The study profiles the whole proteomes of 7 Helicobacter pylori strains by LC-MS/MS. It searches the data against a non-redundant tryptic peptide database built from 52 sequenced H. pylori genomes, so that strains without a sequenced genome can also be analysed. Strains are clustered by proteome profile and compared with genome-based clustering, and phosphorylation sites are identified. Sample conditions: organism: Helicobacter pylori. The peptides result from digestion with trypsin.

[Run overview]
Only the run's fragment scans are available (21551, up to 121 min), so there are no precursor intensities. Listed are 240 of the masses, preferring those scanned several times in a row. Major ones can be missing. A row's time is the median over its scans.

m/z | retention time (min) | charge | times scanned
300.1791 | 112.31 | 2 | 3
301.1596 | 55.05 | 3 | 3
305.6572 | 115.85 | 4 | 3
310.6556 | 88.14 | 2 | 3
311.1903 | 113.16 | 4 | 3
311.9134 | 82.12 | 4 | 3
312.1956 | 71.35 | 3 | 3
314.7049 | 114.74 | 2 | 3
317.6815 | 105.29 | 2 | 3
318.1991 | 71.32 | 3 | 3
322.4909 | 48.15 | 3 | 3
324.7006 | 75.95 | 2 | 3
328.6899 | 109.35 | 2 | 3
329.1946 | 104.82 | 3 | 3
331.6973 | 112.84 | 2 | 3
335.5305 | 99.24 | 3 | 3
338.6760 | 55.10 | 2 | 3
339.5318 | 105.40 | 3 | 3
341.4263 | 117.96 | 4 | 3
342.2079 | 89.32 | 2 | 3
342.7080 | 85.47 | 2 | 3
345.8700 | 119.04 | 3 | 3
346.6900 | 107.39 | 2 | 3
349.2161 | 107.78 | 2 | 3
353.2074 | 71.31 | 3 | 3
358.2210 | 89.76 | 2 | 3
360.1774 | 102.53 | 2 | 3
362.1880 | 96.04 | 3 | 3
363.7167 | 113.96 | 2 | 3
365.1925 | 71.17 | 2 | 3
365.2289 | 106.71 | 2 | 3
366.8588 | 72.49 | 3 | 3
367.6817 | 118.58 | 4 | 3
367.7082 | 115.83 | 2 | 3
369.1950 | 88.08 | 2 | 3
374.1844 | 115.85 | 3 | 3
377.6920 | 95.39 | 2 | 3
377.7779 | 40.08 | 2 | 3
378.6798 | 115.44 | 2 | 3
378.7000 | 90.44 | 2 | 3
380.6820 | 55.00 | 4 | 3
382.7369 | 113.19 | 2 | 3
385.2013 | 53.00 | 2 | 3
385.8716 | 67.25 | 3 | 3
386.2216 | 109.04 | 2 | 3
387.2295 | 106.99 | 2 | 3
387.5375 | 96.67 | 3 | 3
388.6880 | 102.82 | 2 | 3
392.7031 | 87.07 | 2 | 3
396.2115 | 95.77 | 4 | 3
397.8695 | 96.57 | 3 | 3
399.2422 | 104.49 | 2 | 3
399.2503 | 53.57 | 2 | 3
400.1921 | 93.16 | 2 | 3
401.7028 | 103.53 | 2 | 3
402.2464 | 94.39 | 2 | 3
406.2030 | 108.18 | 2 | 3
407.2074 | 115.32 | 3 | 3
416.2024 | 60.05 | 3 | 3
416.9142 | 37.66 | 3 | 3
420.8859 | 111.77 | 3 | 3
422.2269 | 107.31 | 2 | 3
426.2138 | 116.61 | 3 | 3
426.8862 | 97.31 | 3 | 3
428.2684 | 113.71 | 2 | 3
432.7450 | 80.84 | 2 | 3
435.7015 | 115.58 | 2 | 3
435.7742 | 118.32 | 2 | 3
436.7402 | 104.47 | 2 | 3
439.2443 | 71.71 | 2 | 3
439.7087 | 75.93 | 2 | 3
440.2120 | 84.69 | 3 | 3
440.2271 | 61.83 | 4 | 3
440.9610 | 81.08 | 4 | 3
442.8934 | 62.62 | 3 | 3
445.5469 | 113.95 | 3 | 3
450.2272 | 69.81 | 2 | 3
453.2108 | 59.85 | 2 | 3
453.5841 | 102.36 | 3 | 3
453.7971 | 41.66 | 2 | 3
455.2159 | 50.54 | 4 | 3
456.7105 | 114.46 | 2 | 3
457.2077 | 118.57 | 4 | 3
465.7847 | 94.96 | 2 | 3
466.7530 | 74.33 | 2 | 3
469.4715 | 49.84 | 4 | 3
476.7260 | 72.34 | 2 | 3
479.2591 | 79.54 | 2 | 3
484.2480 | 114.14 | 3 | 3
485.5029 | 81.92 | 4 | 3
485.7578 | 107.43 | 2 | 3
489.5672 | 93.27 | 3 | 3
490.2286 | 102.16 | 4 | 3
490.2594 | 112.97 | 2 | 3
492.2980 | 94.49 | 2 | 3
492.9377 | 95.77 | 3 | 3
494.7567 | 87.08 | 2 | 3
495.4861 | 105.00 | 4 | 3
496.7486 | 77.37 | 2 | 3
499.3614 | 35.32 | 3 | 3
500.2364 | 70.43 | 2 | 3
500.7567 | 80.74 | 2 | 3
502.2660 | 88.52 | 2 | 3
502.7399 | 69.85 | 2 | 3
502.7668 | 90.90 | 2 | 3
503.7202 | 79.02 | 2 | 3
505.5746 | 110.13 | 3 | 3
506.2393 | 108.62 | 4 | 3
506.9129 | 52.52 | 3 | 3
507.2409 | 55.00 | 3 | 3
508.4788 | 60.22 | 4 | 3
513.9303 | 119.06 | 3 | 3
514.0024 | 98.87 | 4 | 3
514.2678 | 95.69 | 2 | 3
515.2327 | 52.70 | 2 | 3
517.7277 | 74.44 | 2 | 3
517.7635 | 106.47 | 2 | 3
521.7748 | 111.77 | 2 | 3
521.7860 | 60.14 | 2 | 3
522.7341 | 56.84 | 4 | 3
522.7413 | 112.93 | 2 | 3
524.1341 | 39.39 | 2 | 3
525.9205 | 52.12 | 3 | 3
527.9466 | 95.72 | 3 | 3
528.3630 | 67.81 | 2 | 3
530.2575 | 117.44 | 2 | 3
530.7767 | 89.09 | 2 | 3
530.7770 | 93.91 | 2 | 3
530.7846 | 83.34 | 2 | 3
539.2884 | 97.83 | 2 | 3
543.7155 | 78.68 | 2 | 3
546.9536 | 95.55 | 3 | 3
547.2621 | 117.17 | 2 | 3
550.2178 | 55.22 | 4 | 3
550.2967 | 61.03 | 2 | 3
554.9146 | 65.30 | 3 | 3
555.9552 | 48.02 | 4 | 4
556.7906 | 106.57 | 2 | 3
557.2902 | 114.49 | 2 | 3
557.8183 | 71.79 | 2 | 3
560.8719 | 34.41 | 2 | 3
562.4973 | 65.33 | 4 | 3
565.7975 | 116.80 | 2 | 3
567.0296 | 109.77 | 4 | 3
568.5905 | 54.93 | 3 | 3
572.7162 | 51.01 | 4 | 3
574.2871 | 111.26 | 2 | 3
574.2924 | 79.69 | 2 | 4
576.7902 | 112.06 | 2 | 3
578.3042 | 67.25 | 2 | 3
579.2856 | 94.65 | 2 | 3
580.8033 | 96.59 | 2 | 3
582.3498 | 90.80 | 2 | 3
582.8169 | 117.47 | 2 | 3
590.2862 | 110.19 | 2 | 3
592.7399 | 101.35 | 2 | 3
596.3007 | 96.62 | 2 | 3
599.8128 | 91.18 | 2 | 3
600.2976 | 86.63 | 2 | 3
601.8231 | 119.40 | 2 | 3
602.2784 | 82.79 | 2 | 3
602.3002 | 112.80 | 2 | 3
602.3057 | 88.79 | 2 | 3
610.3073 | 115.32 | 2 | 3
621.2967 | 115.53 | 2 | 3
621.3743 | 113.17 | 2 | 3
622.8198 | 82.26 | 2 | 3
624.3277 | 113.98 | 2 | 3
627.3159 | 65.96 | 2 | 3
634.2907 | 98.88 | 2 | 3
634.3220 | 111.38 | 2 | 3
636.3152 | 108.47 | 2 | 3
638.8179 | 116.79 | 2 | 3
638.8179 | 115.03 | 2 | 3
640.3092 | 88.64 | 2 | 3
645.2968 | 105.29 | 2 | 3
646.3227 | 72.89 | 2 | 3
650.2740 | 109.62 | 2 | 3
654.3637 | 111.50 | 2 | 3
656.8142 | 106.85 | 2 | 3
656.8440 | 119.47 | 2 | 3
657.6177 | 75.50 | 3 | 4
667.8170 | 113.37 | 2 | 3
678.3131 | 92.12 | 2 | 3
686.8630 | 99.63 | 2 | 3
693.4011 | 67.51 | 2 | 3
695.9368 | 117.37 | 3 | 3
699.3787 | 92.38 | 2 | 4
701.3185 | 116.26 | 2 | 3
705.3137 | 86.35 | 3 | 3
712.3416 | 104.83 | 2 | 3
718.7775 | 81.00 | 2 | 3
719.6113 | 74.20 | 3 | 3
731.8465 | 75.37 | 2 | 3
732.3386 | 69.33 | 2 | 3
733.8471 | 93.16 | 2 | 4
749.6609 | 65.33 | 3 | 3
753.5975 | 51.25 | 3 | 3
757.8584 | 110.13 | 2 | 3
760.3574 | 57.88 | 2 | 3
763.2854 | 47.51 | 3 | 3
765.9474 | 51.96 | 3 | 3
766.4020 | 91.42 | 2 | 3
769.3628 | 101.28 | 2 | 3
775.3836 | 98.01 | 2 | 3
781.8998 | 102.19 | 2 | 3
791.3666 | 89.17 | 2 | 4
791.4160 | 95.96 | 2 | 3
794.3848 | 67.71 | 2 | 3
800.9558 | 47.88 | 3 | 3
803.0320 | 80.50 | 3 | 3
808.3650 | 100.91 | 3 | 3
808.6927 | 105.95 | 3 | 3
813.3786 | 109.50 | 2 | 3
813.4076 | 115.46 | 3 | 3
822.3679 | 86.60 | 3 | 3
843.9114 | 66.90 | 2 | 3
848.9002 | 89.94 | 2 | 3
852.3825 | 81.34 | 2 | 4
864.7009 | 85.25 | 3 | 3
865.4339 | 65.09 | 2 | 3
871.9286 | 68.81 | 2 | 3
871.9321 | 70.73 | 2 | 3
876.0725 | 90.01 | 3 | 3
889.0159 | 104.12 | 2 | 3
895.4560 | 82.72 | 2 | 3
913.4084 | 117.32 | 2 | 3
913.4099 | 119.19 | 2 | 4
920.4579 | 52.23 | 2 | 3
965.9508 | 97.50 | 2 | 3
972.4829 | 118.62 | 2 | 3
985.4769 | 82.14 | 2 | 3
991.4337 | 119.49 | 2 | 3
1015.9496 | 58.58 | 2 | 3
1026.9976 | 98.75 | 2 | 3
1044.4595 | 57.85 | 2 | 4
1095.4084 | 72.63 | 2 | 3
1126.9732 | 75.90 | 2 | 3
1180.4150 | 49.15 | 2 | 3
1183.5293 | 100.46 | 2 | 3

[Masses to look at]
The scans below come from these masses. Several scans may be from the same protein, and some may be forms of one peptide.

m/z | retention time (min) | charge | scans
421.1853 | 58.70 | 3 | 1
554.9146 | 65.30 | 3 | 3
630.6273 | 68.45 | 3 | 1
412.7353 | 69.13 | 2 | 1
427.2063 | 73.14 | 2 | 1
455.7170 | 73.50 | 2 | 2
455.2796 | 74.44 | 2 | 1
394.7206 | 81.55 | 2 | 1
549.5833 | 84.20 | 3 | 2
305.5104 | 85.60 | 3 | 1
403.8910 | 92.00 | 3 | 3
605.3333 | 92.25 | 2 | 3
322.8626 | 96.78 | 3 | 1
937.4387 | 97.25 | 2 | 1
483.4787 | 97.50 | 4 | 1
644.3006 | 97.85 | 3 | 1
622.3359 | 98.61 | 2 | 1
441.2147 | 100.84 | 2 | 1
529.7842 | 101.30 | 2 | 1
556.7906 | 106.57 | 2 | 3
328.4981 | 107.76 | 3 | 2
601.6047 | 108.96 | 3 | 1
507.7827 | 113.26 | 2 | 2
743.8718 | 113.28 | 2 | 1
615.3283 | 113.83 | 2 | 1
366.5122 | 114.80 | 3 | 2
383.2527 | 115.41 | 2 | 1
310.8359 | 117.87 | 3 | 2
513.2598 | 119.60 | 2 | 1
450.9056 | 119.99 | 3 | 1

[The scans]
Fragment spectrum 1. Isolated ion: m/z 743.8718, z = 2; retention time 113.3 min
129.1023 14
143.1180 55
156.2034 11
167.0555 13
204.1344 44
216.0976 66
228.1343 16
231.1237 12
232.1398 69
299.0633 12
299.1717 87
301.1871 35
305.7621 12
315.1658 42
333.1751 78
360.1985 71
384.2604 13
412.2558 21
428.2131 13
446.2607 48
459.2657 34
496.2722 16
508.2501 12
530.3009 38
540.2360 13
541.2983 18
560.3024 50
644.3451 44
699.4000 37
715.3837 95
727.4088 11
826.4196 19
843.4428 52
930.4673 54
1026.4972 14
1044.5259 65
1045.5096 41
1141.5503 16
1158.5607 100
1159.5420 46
Best match: SAGINSNQANAVQGR [95%]
Peak assignments:
  232.14 y2
  360.20 y3
  459.27 y4
  530.30 y5
  644.35 y6
  715.38 y7
  843.44 y8
  1044.53 y10
  1158.56 y11
  216.10 b3
  826.42 y8-NH3
  1026.50 y10-H2O
  228.13 internal-IN
  299.17 internal-AVQ
  315.17 internal-INS

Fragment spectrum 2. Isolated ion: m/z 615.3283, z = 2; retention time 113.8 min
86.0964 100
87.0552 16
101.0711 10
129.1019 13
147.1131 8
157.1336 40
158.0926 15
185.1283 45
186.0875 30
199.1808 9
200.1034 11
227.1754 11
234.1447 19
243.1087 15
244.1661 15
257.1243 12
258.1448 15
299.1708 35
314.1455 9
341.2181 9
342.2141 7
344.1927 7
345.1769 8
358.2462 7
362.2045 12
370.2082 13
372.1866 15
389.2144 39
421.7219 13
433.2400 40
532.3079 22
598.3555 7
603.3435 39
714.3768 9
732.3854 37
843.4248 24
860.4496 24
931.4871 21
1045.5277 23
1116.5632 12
Best match: IANAQEAVAQSK [99%]
Peak assignments:
  147.11 y1
  234.14 y2
  362.20 y3
  433.24 y4
  532.31 y5
  603.34 y6
  732.39 y7
  860.45 y8
  931.49 y9
  1045.53 y10
  1116.56 y11
  185.13 b2
  299.17 b3
  370.21 b4
  129.10 y1-H2O
  344.19 y3-H2O
  345.18 y3-NH3
  714.38 y7-H2O
  843.42 y8-NH3
  421.72 y8-H2O++
  157.13 a2
  342.21 a4
  158.09 internal-AN-CO
  186.09 internal-AN
  200.10 internal-AQ
  257.12 internal-ANA
  314.15 internal-NAQ
  86.10 imm. L/I
  87.06 imm. N
  101.07 imm. Q

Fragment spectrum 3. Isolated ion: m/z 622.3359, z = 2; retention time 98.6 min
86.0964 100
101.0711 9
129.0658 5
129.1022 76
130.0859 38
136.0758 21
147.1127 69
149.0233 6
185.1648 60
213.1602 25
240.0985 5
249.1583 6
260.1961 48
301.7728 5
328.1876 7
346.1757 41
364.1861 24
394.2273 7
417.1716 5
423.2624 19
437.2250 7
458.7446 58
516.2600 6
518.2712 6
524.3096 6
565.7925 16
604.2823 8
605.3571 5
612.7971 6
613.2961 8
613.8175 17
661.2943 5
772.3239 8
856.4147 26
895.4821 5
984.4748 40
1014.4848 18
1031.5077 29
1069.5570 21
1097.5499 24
Best match: IVDERNEQIK [99%]
Peak assignments:
  147.11 y1
  260.20 y2
  394.23 y6++
  458.74 y7++
  1031.51 y8
  516.26 y8++
  565.79 y9++
  213.16 b2
  328.19 b3
  364.19 b6++
  856.41 b7
  984.47 b8
  1097.55 b9
  129.10 y1-H2O
  130.09 y1-NH3
  1014.48 y8-NH3
  185.16 a2
  1069.56 a9
  613.82 p-NH3++
  86.10 imm. L/I
  101.07 imm. Q

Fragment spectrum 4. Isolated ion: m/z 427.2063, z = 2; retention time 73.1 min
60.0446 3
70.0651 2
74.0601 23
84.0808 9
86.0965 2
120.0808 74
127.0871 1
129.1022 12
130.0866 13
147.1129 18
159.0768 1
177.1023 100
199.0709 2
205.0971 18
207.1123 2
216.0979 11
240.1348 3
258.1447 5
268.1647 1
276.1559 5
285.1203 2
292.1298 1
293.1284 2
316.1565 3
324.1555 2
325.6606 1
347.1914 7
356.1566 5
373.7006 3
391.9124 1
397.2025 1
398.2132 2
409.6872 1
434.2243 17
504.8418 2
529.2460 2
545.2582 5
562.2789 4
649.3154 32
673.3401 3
Best match: GFSQSAEK [99%]
Peak assignments:
  147.11 y1
  276.16 y2
  347.19 y3
  434.22 y4
  562.28 y5
  649.32 y6
  205.10 b2
  292.13 b3
  129.10 y1-H2O
  130.09 y1-NH3
  258.14 y2-H2O
  545.26 y5-NH3
  316.16 y6-H2O++
  177.10 a2
  159.08 internal-SA
  216.10 internal-SQ
  60.04 imm. S
  84.08 imm. K-NH3
  120.08 imm. F

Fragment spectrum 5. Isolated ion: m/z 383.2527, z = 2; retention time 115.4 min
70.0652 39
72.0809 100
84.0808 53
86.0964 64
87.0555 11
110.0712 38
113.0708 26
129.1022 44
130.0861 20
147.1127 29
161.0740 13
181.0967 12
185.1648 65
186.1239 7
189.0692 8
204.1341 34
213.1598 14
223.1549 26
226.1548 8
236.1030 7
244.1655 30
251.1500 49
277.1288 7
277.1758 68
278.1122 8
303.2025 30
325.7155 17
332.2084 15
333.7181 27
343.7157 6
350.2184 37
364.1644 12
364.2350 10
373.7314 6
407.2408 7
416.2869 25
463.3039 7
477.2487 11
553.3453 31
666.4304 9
Best match: VLHIVGK [99%]
Peak assignments:
  147.11 y1
  204.13 y2
  303.20 y3
  416.29 y4
  553.35 y5
  277.18 y5++
  666.43 y6
  333.72 y6++
  213.16 b2
  350.22 b3
  463.30 b4
  129.10 y1-H2O
  130.09 y1-NH3
  186.12 y2-H2O
  332.21 b3-H2O
  185.16 a2
  223.15 internal-LH-CO
  251.15 internal-LH
  364.24 internal-LHI
  407.24 internal-HIVG
  72.08 imm. V
  84.08 imm. K-NH3
  86.10 imm. L/I
  110.07 imm. H

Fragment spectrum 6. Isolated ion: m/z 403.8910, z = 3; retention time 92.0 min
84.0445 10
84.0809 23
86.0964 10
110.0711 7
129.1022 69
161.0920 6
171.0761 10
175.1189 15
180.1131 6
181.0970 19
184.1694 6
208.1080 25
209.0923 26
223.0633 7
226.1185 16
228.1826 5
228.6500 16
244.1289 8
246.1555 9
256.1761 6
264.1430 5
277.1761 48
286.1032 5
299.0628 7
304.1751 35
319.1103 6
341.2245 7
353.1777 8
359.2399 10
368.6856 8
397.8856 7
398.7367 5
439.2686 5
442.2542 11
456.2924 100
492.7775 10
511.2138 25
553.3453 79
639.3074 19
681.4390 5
Best match: QPTSDKPPIAR [99%]
Peak assignments:
  175.12 y1
  246.16 y2
  359.24 y3
  456.29 y4
  228.65 y4++
  553.35 y5
  277.18 y5++
  681.44 y6
  341.22 y6++
  398.74 y7++
  442.25 y8++
  492.78 y9++
  226.12 b2
  439.27 y4-NH3
  208.11 b2-H2O
  209.09 b2-NH3
  511.21 b5-H2O
  639.31 b6-H2O
  368.69 b7-H2O++
  397.89 p-H2O+++
  244.13 internal-DK
  84.04 imm. Q-NH3
  84.08 imm. K-NH3
  86.10 imm. L/I

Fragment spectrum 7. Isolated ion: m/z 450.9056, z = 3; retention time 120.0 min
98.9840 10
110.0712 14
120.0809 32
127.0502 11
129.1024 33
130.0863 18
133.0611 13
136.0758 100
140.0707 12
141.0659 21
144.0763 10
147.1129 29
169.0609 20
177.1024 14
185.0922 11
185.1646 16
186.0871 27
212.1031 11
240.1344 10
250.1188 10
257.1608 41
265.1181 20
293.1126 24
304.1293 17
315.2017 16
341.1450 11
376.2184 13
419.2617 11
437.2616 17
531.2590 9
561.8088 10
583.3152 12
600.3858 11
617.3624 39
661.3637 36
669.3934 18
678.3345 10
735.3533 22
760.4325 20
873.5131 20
Best match: ANYELVNQGSKK [99%]
Peak assignments:
  147.11 y1
  419.26 y4
  661.36 y6
  760.43 y7
  873.51 y8
  437.26 y8++
  583.32 y10++
  186.09 b2
  129.10 y1-H2O
  130.09 y1-NH3
  169.06 b2-NH3
  136.08 imm. Y

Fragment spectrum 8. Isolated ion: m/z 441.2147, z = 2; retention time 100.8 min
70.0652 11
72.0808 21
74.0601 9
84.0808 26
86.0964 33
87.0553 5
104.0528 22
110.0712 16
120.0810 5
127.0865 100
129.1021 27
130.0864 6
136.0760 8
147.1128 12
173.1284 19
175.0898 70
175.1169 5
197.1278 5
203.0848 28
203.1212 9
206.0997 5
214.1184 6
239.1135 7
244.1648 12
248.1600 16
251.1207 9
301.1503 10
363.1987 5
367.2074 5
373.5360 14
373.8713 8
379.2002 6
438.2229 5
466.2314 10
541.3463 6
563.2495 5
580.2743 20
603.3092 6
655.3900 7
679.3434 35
Best match: AMVNSMTK [99%]
Peak assignments:
  147.11 y1
  248.16 y2
  379.20 y3
  466.23 y4
  580.27 y5
  679.34 y6
  203.08 b2
  129.10 y1-H2O
  130.09 y1-NH3
  563.25 y5-NH3
  175.09 a2
  301.15 internal-VNS
  72.08 imm. V
  74.06 imm. T
  84.08 imm. K-NH3
  87.06 imm. N
  104.05 imm. M

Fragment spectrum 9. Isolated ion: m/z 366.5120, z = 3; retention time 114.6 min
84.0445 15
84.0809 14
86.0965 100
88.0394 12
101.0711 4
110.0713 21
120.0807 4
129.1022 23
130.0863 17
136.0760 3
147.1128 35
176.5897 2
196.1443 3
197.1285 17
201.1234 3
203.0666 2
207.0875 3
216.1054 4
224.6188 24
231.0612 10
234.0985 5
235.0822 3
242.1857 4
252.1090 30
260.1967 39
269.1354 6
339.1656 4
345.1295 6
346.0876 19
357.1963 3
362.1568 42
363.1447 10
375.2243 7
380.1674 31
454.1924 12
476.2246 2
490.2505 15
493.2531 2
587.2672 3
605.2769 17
Best match: HNQLDDDIK [99%]
Peak assignments:
  147.11 y1
  260.20 y2
  375.22 y3
  490.25 y4
  605.28 y5
  252.11 b2
  380.17 b3
  493.25 b4
  362.16 b6++
  129.10 y1-H2O
  130.09 y1-NH3
  242.19 y2-H2O
  587.27 y5-H2O
  234.10 b2-H2O
  235.08 b2-NH3
  363.14 b3-NH3
  476.22 b4-NH3
  203.07 internal-DD-CO
  231.06 internal-DD
  346.09 internal-DDD
  84.04 imm. Q-NH3
  84.08 imm. K-NH3
  86.10 imm. L/I
  88.04 imm. D
  101.07 imm. Q
  110.07 imm. H

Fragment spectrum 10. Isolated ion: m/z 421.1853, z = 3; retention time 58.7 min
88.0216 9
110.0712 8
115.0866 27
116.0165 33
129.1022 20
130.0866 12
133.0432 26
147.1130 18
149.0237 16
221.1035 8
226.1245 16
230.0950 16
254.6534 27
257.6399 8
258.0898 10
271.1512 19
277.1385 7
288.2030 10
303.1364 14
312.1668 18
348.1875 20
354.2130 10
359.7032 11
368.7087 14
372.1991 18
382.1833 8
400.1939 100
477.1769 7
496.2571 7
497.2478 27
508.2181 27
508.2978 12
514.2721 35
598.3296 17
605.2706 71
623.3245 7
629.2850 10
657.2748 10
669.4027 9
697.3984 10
Best match: RNEPC[Carbamidomethyl]PC[Carbamidomethyl]GSGK [99%]
Peak assignments:
  147.11 y1
  348.19 y4
  508.22 y5
  605.27 y6
  303.14 y6++
  271.15 b2
  400.19 b3
  497.25 b4
  657.27 b5
  129.10 y1-H2O
  130.09 y1-NH3
  382.18 b3-H2O
  372.20 a3
  629.29 a5
  230.10 internal-PC[Carbamidomethyl]-CO
  258.09 internal-PC[Carbamidomethyl]
  133.04 imm. C(cam)

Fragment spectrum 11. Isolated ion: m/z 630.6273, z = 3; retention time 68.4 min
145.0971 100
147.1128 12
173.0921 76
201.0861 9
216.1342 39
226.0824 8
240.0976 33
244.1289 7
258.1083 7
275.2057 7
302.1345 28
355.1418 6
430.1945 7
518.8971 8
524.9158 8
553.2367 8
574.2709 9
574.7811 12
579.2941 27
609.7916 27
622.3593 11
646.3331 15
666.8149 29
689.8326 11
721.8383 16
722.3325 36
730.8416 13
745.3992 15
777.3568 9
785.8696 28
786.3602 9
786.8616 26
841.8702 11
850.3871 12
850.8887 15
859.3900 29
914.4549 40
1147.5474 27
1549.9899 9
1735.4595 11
Best match: TAEQQNASDAEVSHM[Oxidation]KK [99%]
Peak assignments:
  147.11 y1
  275.21 y2
  646.33 y5
  745.40 y6
  1147.55 y10
  574.27 y10++
  609.79 y11++
  666.81 y12++
  730.84 y13++
  859.39 y15++
  173.09 b2
  302.13 b3
  430.19 b4
  721.84 y13-H2O++
  722.33 y13-NH3++
  785.87 y14-H2O++
  786.36 y14-NH3++
  850.39 y15-H2O++
  850.89 y15-NH3++
  145.10 a2
  201.09 internal-AE
  240.10 internal-EQ-H2O
  258.11 internal-EQ

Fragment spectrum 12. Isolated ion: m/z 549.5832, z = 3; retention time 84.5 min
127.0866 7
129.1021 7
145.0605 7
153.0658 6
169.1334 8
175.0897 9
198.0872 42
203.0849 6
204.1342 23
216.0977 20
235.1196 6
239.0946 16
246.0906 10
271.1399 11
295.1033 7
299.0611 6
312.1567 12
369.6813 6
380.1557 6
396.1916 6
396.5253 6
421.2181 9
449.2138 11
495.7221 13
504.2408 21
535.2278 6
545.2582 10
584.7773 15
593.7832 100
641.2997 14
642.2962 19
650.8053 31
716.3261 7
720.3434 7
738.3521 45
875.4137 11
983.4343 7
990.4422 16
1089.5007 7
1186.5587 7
Best match: GSAMNPVDHPHGGGEGK [99%]
Peak assignments:
  204.13 y2
  504.24 y6
  641.30 y7
  738.35 y8
  369.68 y8++
  875.41 y9
  990.44 y10
  495.72 y10++
  1089.50 y11
  545.26 y11++
  1186.56 y12
  593.78 y12++
  650.81 y13++
  716.33 y14++
  145.06 b2
  216.10 b3
  129.10 y1-H2O
  720.34 y8-H2O
  584.78 y12-H2O++
  642.30 y13-NH3++
  198.09 b3-H2O
  175.09 internal-AM-CO
  203.08 internal-AM
  235.12 internal-HP
  246.09 internal-MN
  312.16 internal-PVD
  449.21 internal-PVDH
  535.23 internal-PHGGGE

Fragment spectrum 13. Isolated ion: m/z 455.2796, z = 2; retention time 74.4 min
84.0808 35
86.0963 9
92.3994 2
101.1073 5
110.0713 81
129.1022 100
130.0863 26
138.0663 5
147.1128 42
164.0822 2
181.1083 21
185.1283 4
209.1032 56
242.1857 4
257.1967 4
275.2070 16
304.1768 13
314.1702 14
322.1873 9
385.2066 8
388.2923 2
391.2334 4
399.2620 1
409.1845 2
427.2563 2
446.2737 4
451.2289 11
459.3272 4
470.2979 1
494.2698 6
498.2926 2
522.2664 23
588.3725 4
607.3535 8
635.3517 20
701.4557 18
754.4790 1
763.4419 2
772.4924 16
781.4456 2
Best match: HALEALKK [99%]
Peak assignments:
  147.11 y1
  275.21 y2
  388.29 y3
  459.33 y4
  588.37 y5
  701.46 y6
  772.49 y7
  209.10 b2
  322.19 b3
  451.23 b4
  522.27 b5
  635.35 b6
  763.44 b7
  129.10 y1-H2O
  130.09 y1-NH3
  257.20 y2-H2O
  754.48 y7-H2O
  304.18 b3-H2O
  181.11 a2
  494.27 a5
  607.35 a6
  446.27 p-H2O++
  185.13 internal-AL
  242.19 internal-LK
  314.17 internal-ALE
  385.21 internal-ALEA
  427.26 internal-LEAL
  84.08 imm. K-NH3
  86.10 imm. L/I
  101.11 imm. K
  110.07 imm. H

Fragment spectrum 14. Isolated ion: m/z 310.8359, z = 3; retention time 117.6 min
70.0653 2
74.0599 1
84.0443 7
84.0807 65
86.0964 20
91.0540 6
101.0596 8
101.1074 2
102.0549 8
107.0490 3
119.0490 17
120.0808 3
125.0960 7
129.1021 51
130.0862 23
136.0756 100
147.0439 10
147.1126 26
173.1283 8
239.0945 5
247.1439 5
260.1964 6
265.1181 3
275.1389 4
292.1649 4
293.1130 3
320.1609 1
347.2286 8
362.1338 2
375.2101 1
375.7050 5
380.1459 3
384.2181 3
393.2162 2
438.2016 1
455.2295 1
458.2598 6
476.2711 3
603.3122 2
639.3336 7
Best match: YKYESLK [99%]
Peak assignments:
  147.11 y1
  74.06 y1++
  260.20 y2
  347.23 y3
  476.27 y4
  639.33 y5
  384.22 y6++
  292.16 b2
  455.23 b3
  129.10 y1-H2O
  130.09 y1-NH3
  458.26 y4-H2O
  375.21 y6-H2O++
  375.71 y6-NH3++
  275.14 b2-NH3
  438.20 b3-NH3
  265.12 internal-YE-CO
  293.11 internal-YE
  362.13 internal-YES-H2O
  380.15 internal-YES
  84.04 imm. E-H2O
  84.08 imm. K-NH3
  86.10 imm. L/I
  101.11 imm. K
  102.05 imm. E
  136.08 imm. Y

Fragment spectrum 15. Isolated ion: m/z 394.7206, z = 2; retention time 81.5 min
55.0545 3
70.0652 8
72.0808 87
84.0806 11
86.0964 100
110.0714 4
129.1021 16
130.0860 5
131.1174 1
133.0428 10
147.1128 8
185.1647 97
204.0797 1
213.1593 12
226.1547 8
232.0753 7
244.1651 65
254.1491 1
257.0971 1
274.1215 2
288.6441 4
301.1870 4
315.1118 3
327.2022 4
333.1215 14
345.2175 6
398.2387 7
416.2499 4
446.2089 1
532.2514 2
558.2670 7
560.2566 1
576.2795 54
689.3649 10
Best match: VIC[Carbamidomethyl]ATPK [99%]
Peak assignments:
  147.11 y1
  244.17 y2
  416.25 y4
  576.28 y5
  288.64 y5++
  689.36 y6
  213.16 b2
  129.10 y1-H2O
  130.09 y1-NH3
  226.15 y2-H2O
  327.20 y3-H2O
  398.24 y4-H2O
  558.27 y5-H2O
  185.16 a2
  204.08 internal-C[Carbamidomethyl]A-CO
  232.08 internal-C[Carbamidomethyl]A
  274.12 internal-IC[Carbamidomethyl]
  315.11 internal-C[Carbamidomethyl]AT-H2O
  333.12 internal-C[Carbamidomethyl]AT
  446.21 internal-IC[Carbamidomethyl]AT
  70.07 imm. P
  72.08 imm. V
  84.08 imm. K-NH3
  86.10 imm. L/I
  133.04 imm. C(cam)

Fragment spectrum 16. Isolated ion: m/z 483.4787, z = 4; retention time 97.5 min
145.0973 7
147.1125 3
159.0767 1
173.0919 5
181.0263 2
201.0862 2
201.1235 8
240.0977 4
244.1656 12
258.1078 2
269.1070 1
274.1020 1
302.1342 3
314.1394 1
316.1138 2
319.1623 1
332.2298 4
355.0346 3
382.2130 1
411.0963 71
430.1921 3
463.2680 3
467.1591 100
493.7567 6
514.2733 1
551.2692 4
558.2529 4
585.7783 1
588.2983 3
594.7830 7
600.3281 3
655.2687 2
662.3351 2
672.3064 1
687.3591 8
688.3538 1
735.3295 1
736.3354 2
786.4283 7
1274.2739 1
Compared with scan 11, the neutral mass is about 41.03 Da heavier. Recurring here: scan 11's b2, b3, b4 and y1. Moved by the same mass, divided by the ion's charge: that scan's y5 to 687.36, y6 to 786.43, y10++ to 594.78.
Best match: TAEQQNASDAEVSHMK[Carbamidomethyl]K [70%]
Peak assignments:
  147.11 y1
  332.23 y2
  463.27 y3
  600.33 y4
  687.36 y5
  786.43 y6
  493.76 y8++
  551.27 y9++
  594.78 y10++
  173.09 b2
  302.13 b3
  430.19 b4
  558.25 b5
  585.78 y10-H2O++
  655.27 b6-NH3
  145.10 a2
  274.10 internal-ASD
  316.11 internal-DAE

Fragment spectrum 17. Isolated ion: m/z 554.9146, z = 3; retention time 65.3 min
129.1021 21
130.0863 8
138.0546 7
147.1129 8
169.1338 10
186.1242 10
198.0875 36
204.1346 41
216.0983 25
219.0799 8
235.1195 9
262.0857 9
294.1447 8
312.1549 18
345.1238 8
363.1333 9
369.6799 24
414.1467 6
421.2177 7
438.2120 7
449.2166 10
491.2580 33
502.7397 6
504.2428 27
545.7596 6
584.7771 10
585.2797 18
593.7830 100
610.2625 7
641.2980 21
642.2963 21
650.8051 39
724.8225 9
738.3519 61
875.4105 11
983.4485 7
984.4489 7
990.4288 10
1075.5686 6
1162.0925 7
Against scan 12, this peptide measures about 15.99 Da heavier. Recurring here: that scan's y6, y7, y8, y8++, y9, y10, y12++ and y13++.
Best match: GSAM[Oxidation]NPVDHPHGGGEGK [99%]
Peak assignments:
  147.11 y1
  204.13 y2
  504.24 y6
  641.30 y7
  738.35 y8
  369.68 y8++
  875.41 y9
  438.21 y9++
  990.43 y10
  593.78 y12++
  650.81 y13++
  216.10 b3
  363.13 b4
  129.10 y1-H2O
  130.09 y1-NH3
  186.12 y2-H2O
  584.78 y12-H2O++
  642.30 y13-NH3++
  198.09 b3-H2O
  345.12 b4-H2O
  219.08 internal-AM[Oxidation]
  235.12 internal-HP
  262.09 internal-M[Oxidation]N
  312.15 internal-PVD
  449.22 internal-PVDH

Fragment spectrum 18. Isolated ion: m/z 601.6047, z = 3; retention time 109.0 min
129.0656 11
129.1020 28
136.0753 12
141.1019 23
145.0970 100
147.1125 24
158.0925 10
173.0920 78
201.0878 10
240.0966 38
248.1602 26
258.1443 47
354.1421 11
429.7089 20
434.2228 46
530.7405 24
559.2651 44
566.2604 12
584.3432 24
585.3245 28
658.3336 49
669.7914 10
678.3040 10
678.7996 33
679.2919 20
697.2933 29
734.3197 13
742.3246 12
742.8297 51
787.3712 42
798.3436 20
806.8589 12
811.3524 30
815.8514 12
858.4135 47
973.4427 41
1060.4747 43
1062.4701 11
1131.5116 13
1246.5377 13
Relative to scan 11, this peptide measures about 87.07 Da lighter. The peaks in common include scan 11's b2 and y1. Moved by the same mass, divided by the ion's charge: that scan's y5 to 559.27 (y4 here), y6 to 658.33 (y5 here), y10 to 1060.47 (y9 here), y10++ to 530.74 (y9++ here), y11++ to 566.26 (y10++ here).
Best match: TAEQQNASDAEVSH[Carbamidomethyl]MK [65%]; else TAEQQNASDAEVSHM[Carbamidomethyl]K [10%]
Too few site-determining ions to place the modification firmly.
Peak assignments under the best match:
  147.11 y1
  559.27 y4
  658.33 y5
  787.37 y6
  858.41 y7
  429.71 y7++
  973.44 y8
  1060.47 y9
  530.74 y9++
  1131.51 y10
  566.26 y10++
  815.85 y14++
  173.09 b2
  129.10 y1-H2O
  678.30 y12-H2O++
  678.80 y12-NH3++
  742.32 y13-H2O++
  742.83 y13-NH3++
  806.86 y14-H2O++
  145.10 a2
  201.09 internal-AE

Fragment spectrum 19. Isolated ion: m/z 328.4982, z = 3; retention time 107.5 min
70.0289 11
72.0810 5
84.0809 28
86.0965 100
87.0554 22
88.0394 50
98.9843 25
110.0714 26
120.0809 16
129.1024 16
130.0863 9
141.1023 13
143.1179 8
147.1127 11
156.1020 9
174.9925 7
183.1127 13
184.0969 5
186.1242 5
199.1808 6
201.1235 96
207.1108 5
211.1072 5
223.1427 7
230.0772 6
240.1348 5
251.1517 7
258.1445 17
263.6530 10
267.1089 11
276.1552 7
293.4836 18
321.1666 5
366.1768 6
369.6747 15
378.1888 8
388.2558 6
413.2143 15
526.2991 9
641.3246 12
Best match: DLNDLHEK [99%]
Peak assignments:
  147.11 y1
  276.16 y2
  413.21 y3
  207.11 y3++
  526.30 y4
  263.65 y4++
  641.32 y5
  321.17 y5++
  378.19 y6++
  129.10 y1-H2O
  130.09 y1-NH3
  258.14 y2-H2O
  369.67 y6-NH3++
  211.11 b2-H2O
  88.04 a1
  201.12 a2
  230.08 internal-ND
  251.15 internal-LH
  267.11 internal-HE
  366.18 internal-DLH
  84.08 imm. K-NH3
  86.10 imm. L/I
  87.06 imm. N
  110.07 imm. H

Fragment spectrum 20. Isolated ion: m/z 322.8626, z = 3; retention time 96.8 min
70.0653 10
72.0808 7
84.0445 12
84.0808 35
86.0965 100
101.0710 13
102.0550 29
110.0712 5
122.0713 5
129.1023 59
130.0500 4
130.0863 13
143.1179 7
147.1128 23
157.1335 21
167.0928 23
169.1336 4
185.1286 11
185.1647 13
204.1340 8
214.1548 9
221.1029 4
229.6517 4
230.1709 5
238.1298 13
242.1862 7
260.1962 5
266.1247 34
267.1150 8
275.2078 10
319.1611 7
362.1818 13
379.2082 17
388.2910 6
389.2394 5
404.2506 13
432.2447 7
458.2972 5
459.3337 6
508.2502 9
Best match: H[Carbamidomethyl]ALEALKK [40%]; else [Carbamidomethyl]-HALEALKK [35%]
Too few site-determining ions to place the modification firmly.
Peak assignments under the best match:
  147.11 y1
  275.21 y2
  388.29 y3
  459.33 y4
  230.17 y4++
  266.12 b2
  379.21 b3
  508.25 b4
  129.10 y1-H2O
  130.09 y1-NH3
  167.09 a1
  238.13 a2
  157.13 internal-AL-CO
  185.13 internal-AL
  242.19 internal-LK
  84.04 imm. E-H2O
  84.08 imm. K-NH3
  86.10 imm. L/I
  102.06 imm. E
  110.07 imm. H

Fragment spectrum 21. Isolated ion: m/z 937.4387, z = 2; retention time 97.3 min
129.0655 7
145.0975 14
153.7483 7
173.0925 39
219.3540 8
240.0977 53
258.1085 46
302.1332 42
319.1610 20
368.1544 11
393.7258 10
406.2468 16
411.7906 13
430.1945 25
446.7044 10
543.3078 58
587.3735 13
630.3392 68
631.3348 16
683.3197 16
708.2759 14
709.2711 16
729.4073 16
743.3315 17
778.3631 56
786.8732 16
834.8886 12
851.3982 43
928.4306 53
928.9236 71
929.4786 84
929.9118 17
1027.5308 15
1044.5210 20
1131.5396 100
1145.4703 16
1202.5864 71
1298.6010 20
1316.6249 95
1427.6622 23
Relative to scan 11, this peptide measures about 16.00 Da lighter. The peaks in common include scan 11's b2, b3 and b4. Shifted by that mass, divided by the ion's charge: scan 11's y5 to 630.34, y6 to 729.41, y10 to 1131.54, y15++ to 851.40.
Best match: TAEQQNASDAEVSHMKK [99%]
Peak assignments:
  406.25 y3
  543.31 y4
  630.34 y5
  729.41 y6
  929.48 y8
  1044.52 y9
  1131.54 y10
  1202.59 y11
  1316.62 y12
  786.87 y14++
  851.40 y15++
  173.09 b2
  302.13 b3
  430.19 b4
  743.33 b7
  1145.47 b11
  1298.60 y12-H2O
  1427.66 y13-NH3
  778.36 y14-NH3++
  145.10 a2
  928.43 p-H2O++
  928.92 p-NH3++
  240.10 internal-EQ-H2O
  258.11 internal-EQ

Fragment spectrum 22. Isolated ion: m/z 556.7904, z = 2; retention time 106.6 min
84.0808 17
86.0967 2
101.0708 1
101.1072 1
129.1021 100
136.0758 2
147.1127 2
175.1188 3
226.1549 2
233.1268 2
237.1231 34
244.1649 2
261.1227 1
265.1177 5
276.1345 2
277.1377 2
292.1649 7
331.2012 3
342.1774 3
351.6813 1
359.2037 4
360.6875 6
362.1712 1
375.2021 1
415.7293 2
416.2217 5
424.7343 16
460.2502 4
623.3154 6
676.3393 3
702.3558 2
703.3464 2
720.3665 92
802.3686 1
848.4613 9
Best match: TYKPYTPSR [99%]
Peak assignments:
  175.12 y1
  359.20 y3
  460.25 y4
  623.32 y5
  720.37 y6
  360.69 y6++
  848.46 y7
  424.73 y7++
  265.12 b2
  342.18 y3-NH3
  702.36 y6-H2O
  703.35 y6-NH3
  351.68 y6-H2O++
  415.73 y7-H2O++
  416.22 y7-NH3++
  375.20 b3-H2O
  237.12 a2
  226.15 internal-KP
  233.13 internal-PY-CO
  261.12 internal-PY
  292.16 internal-YK
  362.17 internal-PYT
  84.08 imm. K-NH3
  101.11 imm. K
  136.08 imm. Y

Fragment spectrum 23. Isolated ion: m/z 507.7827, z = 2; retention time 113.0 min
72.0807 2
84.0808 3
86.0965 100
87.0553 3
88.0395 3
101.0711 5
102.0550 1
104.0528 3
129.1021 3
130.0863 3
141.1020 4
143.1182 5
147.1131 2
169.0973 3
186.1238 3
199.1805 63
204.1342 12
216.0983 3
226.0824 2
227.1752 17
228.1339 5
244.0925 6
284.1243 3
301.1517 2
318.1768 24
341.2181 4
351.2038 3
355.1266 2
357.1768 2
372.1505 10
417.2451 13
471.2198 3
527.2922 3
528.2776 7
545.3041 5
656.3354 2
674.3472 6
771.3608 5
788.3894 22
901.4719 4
Best match: not identified

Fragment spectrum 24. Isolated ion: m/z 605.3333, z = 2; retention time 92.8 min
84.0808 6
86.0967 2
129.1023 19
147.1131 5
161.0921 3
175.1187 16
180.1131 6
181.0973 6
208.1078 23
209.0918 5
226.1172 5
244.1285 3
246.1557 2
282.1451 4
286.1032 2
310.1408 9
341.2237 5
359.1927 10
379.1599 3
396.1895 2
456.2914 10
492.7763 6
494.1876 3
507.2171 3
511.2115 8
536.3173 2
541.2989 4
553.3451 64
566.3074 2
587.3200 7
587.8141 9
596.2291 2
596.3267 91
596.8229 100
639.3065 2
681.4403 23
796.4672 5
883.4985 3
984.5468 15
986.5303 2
The same neutral mass as scan 6, at another charge. Shared peaks include that scan's b2, y1, y2, y4, y5, y6, y6++ and y9++.
Best match: QPTSDKPPIAR [99%]
Peak assignments:
  175.12 y1
  246.16 y2
  456.29 y4
  553.35 y5
  681.44 y6
  341.22 y6++
  796.47 y7
  883.50 y8
  984.55 y9
  492.78 y9++
  541.30 y10++
  226.12 b2
  536.32 y5-NH3
  208.11 b2-H2O
  209.09 b2-NH3
  310.14 b3-NH3
  396.19 b4-H2O
  511.21 b5-H2O
  639.31 b6-H2O
  596.33 p-H2O++
  596.82 p-NH3++
  244.13 internal-DK
  84.08 imm. K-NH3
  86.10 imm. L/I

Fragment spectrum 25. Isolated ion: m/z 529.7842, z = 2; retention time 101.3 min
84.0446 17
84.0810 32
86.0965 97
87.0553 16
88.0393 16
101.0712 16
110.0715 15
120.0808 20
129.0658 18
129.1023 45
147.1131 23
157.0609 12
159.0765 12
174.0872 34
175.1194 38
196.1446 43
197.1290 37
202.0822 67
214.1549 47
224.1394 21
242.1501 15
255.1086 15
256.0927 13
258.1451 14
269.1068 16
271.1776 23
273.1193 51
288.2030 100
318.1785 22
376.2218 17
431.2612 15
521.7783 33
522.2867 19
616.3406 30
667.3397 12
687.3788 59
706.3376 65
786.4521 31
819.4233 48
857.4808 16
Best match: NSAVAANIGNK [99%]
Peak assignments:
  147.11 y1
  318.18 y3
  431.26 y4
  616.34 y6
  687.38 y7
  786.45 y8
  857.48 y9
  202.08 b2
  273.12 b3
  129.10 y1-H2O
  255.11 b3-H2O
  256.09 b3-NH3
  87.06 a1
  174.09 a2
  242.15 internal-AVA
  258.15 internal-SAV
  84.08 imm. K-NH3
  86.10 imm. L/I

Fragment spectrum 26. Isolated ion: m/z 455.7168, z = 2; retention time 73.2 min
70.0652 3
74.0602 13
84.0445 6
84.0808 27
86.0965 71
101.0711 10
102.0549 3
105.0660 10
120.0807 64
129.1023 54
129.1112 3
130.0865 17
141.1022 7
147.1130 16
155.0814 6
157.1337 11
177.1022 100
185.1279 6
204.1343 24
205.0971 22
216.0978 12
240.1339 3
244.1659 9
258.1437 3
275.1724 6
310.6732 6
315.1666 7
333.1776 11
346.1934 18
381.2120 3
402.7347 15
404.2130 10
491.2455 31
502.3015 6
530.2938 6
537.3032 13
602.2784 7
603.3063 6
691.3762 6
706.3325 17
Against scan 4, the neutral mass is about 57.02 Da heavier. The peaks in common include scan 4's b2 and y1. Moved by the same mass: scan 4's y2 to 333.18, y3 to 404.21, y4 to 491.25, y6 to 706.33.
Best match: GFSQSAE[Carbamidomethyl]K [75%]
Peak assignments:
  147.11 y1
  333.18 y2
  404.21 y3
  491.25 y4
  706.33 y6
  205.10 b2
  129.10 y1-H2O
  130.09 y1-NH3
  315.17 y2-H2O
  602.28 y5-NH3
  177.10 a2
  216.10 internal-SQ
  84.04 imm. Q-NH3
  84.08 imm. K-NH3
  101.07 imm. Q
  120.08 imm. F

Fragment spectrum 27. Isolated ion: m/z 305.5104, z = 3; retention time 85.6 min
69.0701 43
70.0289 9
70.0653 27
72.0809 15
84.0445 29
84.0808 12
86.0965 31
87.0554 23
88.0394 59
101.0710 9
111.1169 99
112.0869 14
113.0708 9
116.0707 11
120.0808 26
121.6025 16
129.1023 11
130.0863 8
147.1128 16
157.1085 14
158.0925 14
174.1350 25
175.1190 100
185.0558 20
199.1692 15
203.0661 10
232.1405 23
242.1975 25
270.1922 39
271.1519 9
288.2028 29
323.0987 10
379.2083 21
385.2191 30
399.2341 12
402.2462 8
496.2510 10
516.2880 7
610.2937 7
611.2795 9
Best match: RIDNQLR [90%]
Peak assignments:
  175.12 y1
  288.20 y2
  270.19 b2
  385.22 b3
  157.11 y1-H2O
  158.09 y1-NH3
  399.23 y3-NH3
  610.29 b5-NH3
  242.20 a2
  84.04 imm. Q-NH3
  86.10 imm. L/I
  87.06 imm. N
  88.04 imm. D
  101.07 imm. Q
  112.09 imm. R-NH3

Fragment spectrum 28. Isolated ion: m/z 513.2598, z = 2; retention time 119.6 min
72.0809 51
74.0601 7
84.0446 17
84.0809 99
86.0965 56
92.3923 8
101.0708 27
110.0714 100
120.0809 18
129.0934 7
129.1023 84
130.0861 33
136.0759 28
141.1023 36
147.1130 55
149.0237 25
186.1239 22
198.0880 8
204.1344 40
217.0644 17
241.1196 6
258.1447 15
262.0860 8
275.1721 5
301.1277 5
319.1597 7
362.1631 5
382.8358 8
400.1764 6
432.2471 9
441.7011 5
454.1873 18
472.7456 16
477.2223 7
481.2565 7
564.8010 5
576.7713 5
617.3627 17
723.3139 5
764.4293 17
Best match: M[Oxidation]NFGKLDGK [99%]
Peak assignments:
  147.11 y1
  204.13 y2
  319.16 y3
  432.25 y4
  617.36 y6
  764.43 y7
  262.09 b2
  129.10 y1-H2O
  130.09 y1-NH3
  186.12 y2-H2O
  198.09 b2-CH4SO
  481.26 p-CH4SO++
  84.08 imm. K-NH3
  86.10 imm. L/I
  120.08 imm. F

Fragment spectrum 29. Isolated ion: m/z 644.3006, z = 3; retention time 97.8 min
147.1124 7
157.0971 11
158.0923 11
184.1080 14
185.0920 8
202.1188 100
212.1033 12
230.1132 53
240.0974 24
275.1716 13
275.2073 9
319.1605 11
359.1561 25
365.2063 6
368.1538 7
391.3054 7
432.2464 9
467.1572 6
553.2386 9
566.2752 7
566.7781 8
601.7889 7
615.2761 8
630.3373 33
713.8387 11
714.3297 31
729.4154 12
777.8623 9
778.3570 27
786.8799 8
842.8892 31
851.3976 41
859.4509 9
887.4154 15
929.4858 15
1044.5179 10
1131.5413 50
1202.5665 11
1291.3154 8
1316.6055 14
Relative to scan 21, this peptide measures about 57.02 Da heavier. Recurring here: scan 21's y6, y8, y9, y10, y11, y12, y14++ and y15++. Shifted by that mass: scan 21's b2 to 230.11, b3 to 359.16.
Best match: [Carbamidomethyl]-TAEQQNASDAEVSHMKK [70%]
Peak assignments:
  147.11 y1
  275.21 y2
  630.34 y5
  729.42 y6
  365.21 y6++
  929.49 y8
  1044.52 y9
  1131.54 y10
  566.28 y10++
  1202.57 y11
  601.79 y11++
  1316.61 y12
  786.88 y14++
  851.40 y15++
  230.11 b2
  359.16 b3
  615.28 b5
  713.84 y13-H2O++
  714.33 y13-NH3++
  777.86 y14-H2O++
  778.36 y14-NH3++
  842.89 y15-NH3++
  212.10 b2-H2O
  202.12 a2
  566.78 y10++ iso1

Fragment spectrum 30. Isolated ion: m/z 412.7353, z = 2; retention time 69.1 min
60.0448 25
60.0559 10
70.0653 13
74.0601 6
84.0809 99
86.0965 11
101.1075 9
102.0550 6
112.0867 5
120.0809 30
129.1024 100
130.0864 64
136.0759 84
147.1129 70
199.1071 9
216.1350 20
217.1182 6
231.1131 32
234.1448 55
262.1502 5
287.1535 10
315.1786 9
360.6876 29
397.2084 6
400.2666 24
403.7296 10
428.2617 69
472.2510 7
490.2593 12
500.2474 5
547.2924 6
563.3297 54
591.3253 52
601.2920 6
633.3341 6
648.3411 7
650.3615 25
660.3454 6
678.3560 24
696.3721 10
Best match: RGTLYSK [95%]
Peak assignments:
  147.11 y1
  234.14 y2
  397.21 y3
  315.18 b3
  428.26 b4
  591.33 b5
  678.36 b6
  129.10 y1-H2O
  130.09 y1-NH3
  216.14 y2-H2O
  217.12 y2-NH3
  660.35 b6-H2O
  400.27 a4
  563.33 a5
  650.36 a6
  403.73 p-H2O++
  60.04 imm. S
  74.06 imm. T
  84.08 imm. K-NH3
  86.10 imm. L/I
  101.11 imm. K
  112.09 imm. R-NH3
  136.08 imm. Y

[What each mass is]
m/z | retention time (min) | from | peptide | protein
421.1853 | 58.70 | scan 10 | RNEPC[Carbamidomethyl]PC[Carbamidomethyl]GSGK | a variant or close relative of secA
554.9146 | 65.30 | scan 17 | GSAM[Oxidation]NPVDHPHGGGEGK | rplB
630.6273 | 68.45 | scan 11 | TAEQQNASDAEVSHM[Oxidation]KK | DUF465 domain-containing protein (A0A024C2Q9)
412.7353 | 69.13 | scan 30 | RGTLYSK | tRNA 2-thiocytidine(32) synthetase TtcA (A0A4Y4XCN1)
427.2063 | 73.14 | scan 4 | GFSQSAEK | Thiamine pyrophosphate-dependent enzyme (A0A293TP53)
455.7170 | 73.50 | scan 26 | GFSQSAE[Carbamidomethyl]K (uncertain) | Thiamine pyrophosphate-dependent enzyme (A0A293TP53), if the peptide is right
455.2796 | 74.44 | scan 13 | HALEALKK | 2-oxoglutarate-acceptor oxidoreductase subunitOorC (A0AAD1DCR5)
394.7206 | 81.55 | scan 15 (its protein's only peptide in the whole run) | VIC[Carbamidomethyl]ATPK | rpmJ (rests on one peptide)
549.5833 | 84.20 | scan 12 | GSAMNPVDHPHGGGEGK | rplB
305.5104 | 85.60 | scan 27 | RIDNQLR | secA
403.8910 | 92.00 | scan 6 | QPTSDKPPIAR | tRNA 2-thiocytidine(32) synthetase TtcA (A0A4Y4XCN1)
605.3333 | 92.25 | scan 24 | QPTSDKPPIAR | tRNA 2-thiocytidine(32) synthetase TtcA (A0A4Y4XCN1)
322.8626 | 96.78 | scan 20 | H[Carbamidomethyl]ALEALKK (only a guess) | 2-oxoglutarate-acceptor oxidoreductase subunitOorC (A0AAD1DCR5), if the peptide is right
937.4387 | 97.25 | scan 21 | TAEQQNASDAEVSHMKK | DUF465 domain-containing protein (A0A024C2Q9)
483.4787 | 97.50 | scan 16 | TAEQQNASDAEVSHMK[Carbamidomethyl]K (uncertain) | DUF465 domain-containing protein (A0A024C2Q9), if the peptide is right
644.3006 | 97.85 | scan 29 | [Carbamidomethyl]-TAEQQNASDAEVSHMKK (uncertain) | DUF465 domain-containing protein (A0A024C2Q9), if the peptide is right
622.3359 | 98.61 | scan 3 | IVDERNEQIK | Uncharacterized protein (A0AB36S1G9)
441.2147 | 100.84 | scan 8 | AMVNSMTK | ffh
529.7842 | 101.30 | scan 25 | NSAVAANIGNK | alpA
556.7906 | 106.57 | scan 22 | TYKPYTPSR | rplB
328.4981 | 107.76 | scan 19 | DLNDLHEK | Uncharacterized protein (A0ABD6HGW5)
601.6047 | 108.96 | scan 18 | TAEQQNASDAEVSH[Carbamidomethyl]MK (uncertain) | DUF465 domain-containing protein (A0A024C2Q9), if the peptide is right
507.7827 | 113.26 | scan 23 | unlabelled | -
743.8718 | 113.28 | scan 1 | SAGINSNQANAVQGR | alpA
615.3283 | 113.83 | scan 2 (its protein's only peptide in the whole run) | IANAQEAVAQSK | babB (rests on one peptide)
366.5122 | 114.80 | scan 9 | HNQLDDDIK | DUF465 domain-containing protein (A0A024C2Q9)
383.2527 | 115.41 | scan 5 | VLHIVGK | tRNA 2-thiocytidine(32) synthetase TtcA (A0A4Y4XCN1)
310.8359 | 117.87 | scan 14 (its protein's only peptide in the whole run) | YKYESLK | fdx (rests on one peptide)
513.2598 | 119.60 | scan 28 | M[Oxidation]NFGKLDGK | alpA
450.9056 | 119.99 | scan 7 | ANYELVNQGSKK | DUF4006 family protein (A0AB73HK52)

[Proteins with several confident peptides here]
- Scans 1, 25 and 28: 3 peptides of Adhesin (alpA, A0PAR6). These scans cover residues 241-251, 288-302 and 461-469 of its 515 residues.
- Scans 5, 6, 24 and 30: 3 peptides of tRNA 2-thiocytidine(32) synthetase TtcA (B0X69_00150, A0A4Y4XCN1). These scans cover residues 9-15, 116-122 and 202-212 of its 253 residues.
- Scans 9, 11 and 21: 2 peptides of DUF465 domain-containing protein (AA973_05620, A0A024C2Q9). These scans cover residues 26-51 of its 76 residues. Scans 16, 18 and 29 may belong here too.
- Scans 10 and 27: 2 peptides of Protein translocase subunit SecA (secA, O25475) or of its close relatives.
- Scans 12, 17 and 22: 2 peptides of Large ribosomal subunit protein uL2 (rplB, P56030). These scans cover residues 5-13 and 223-239 of its 276 residues.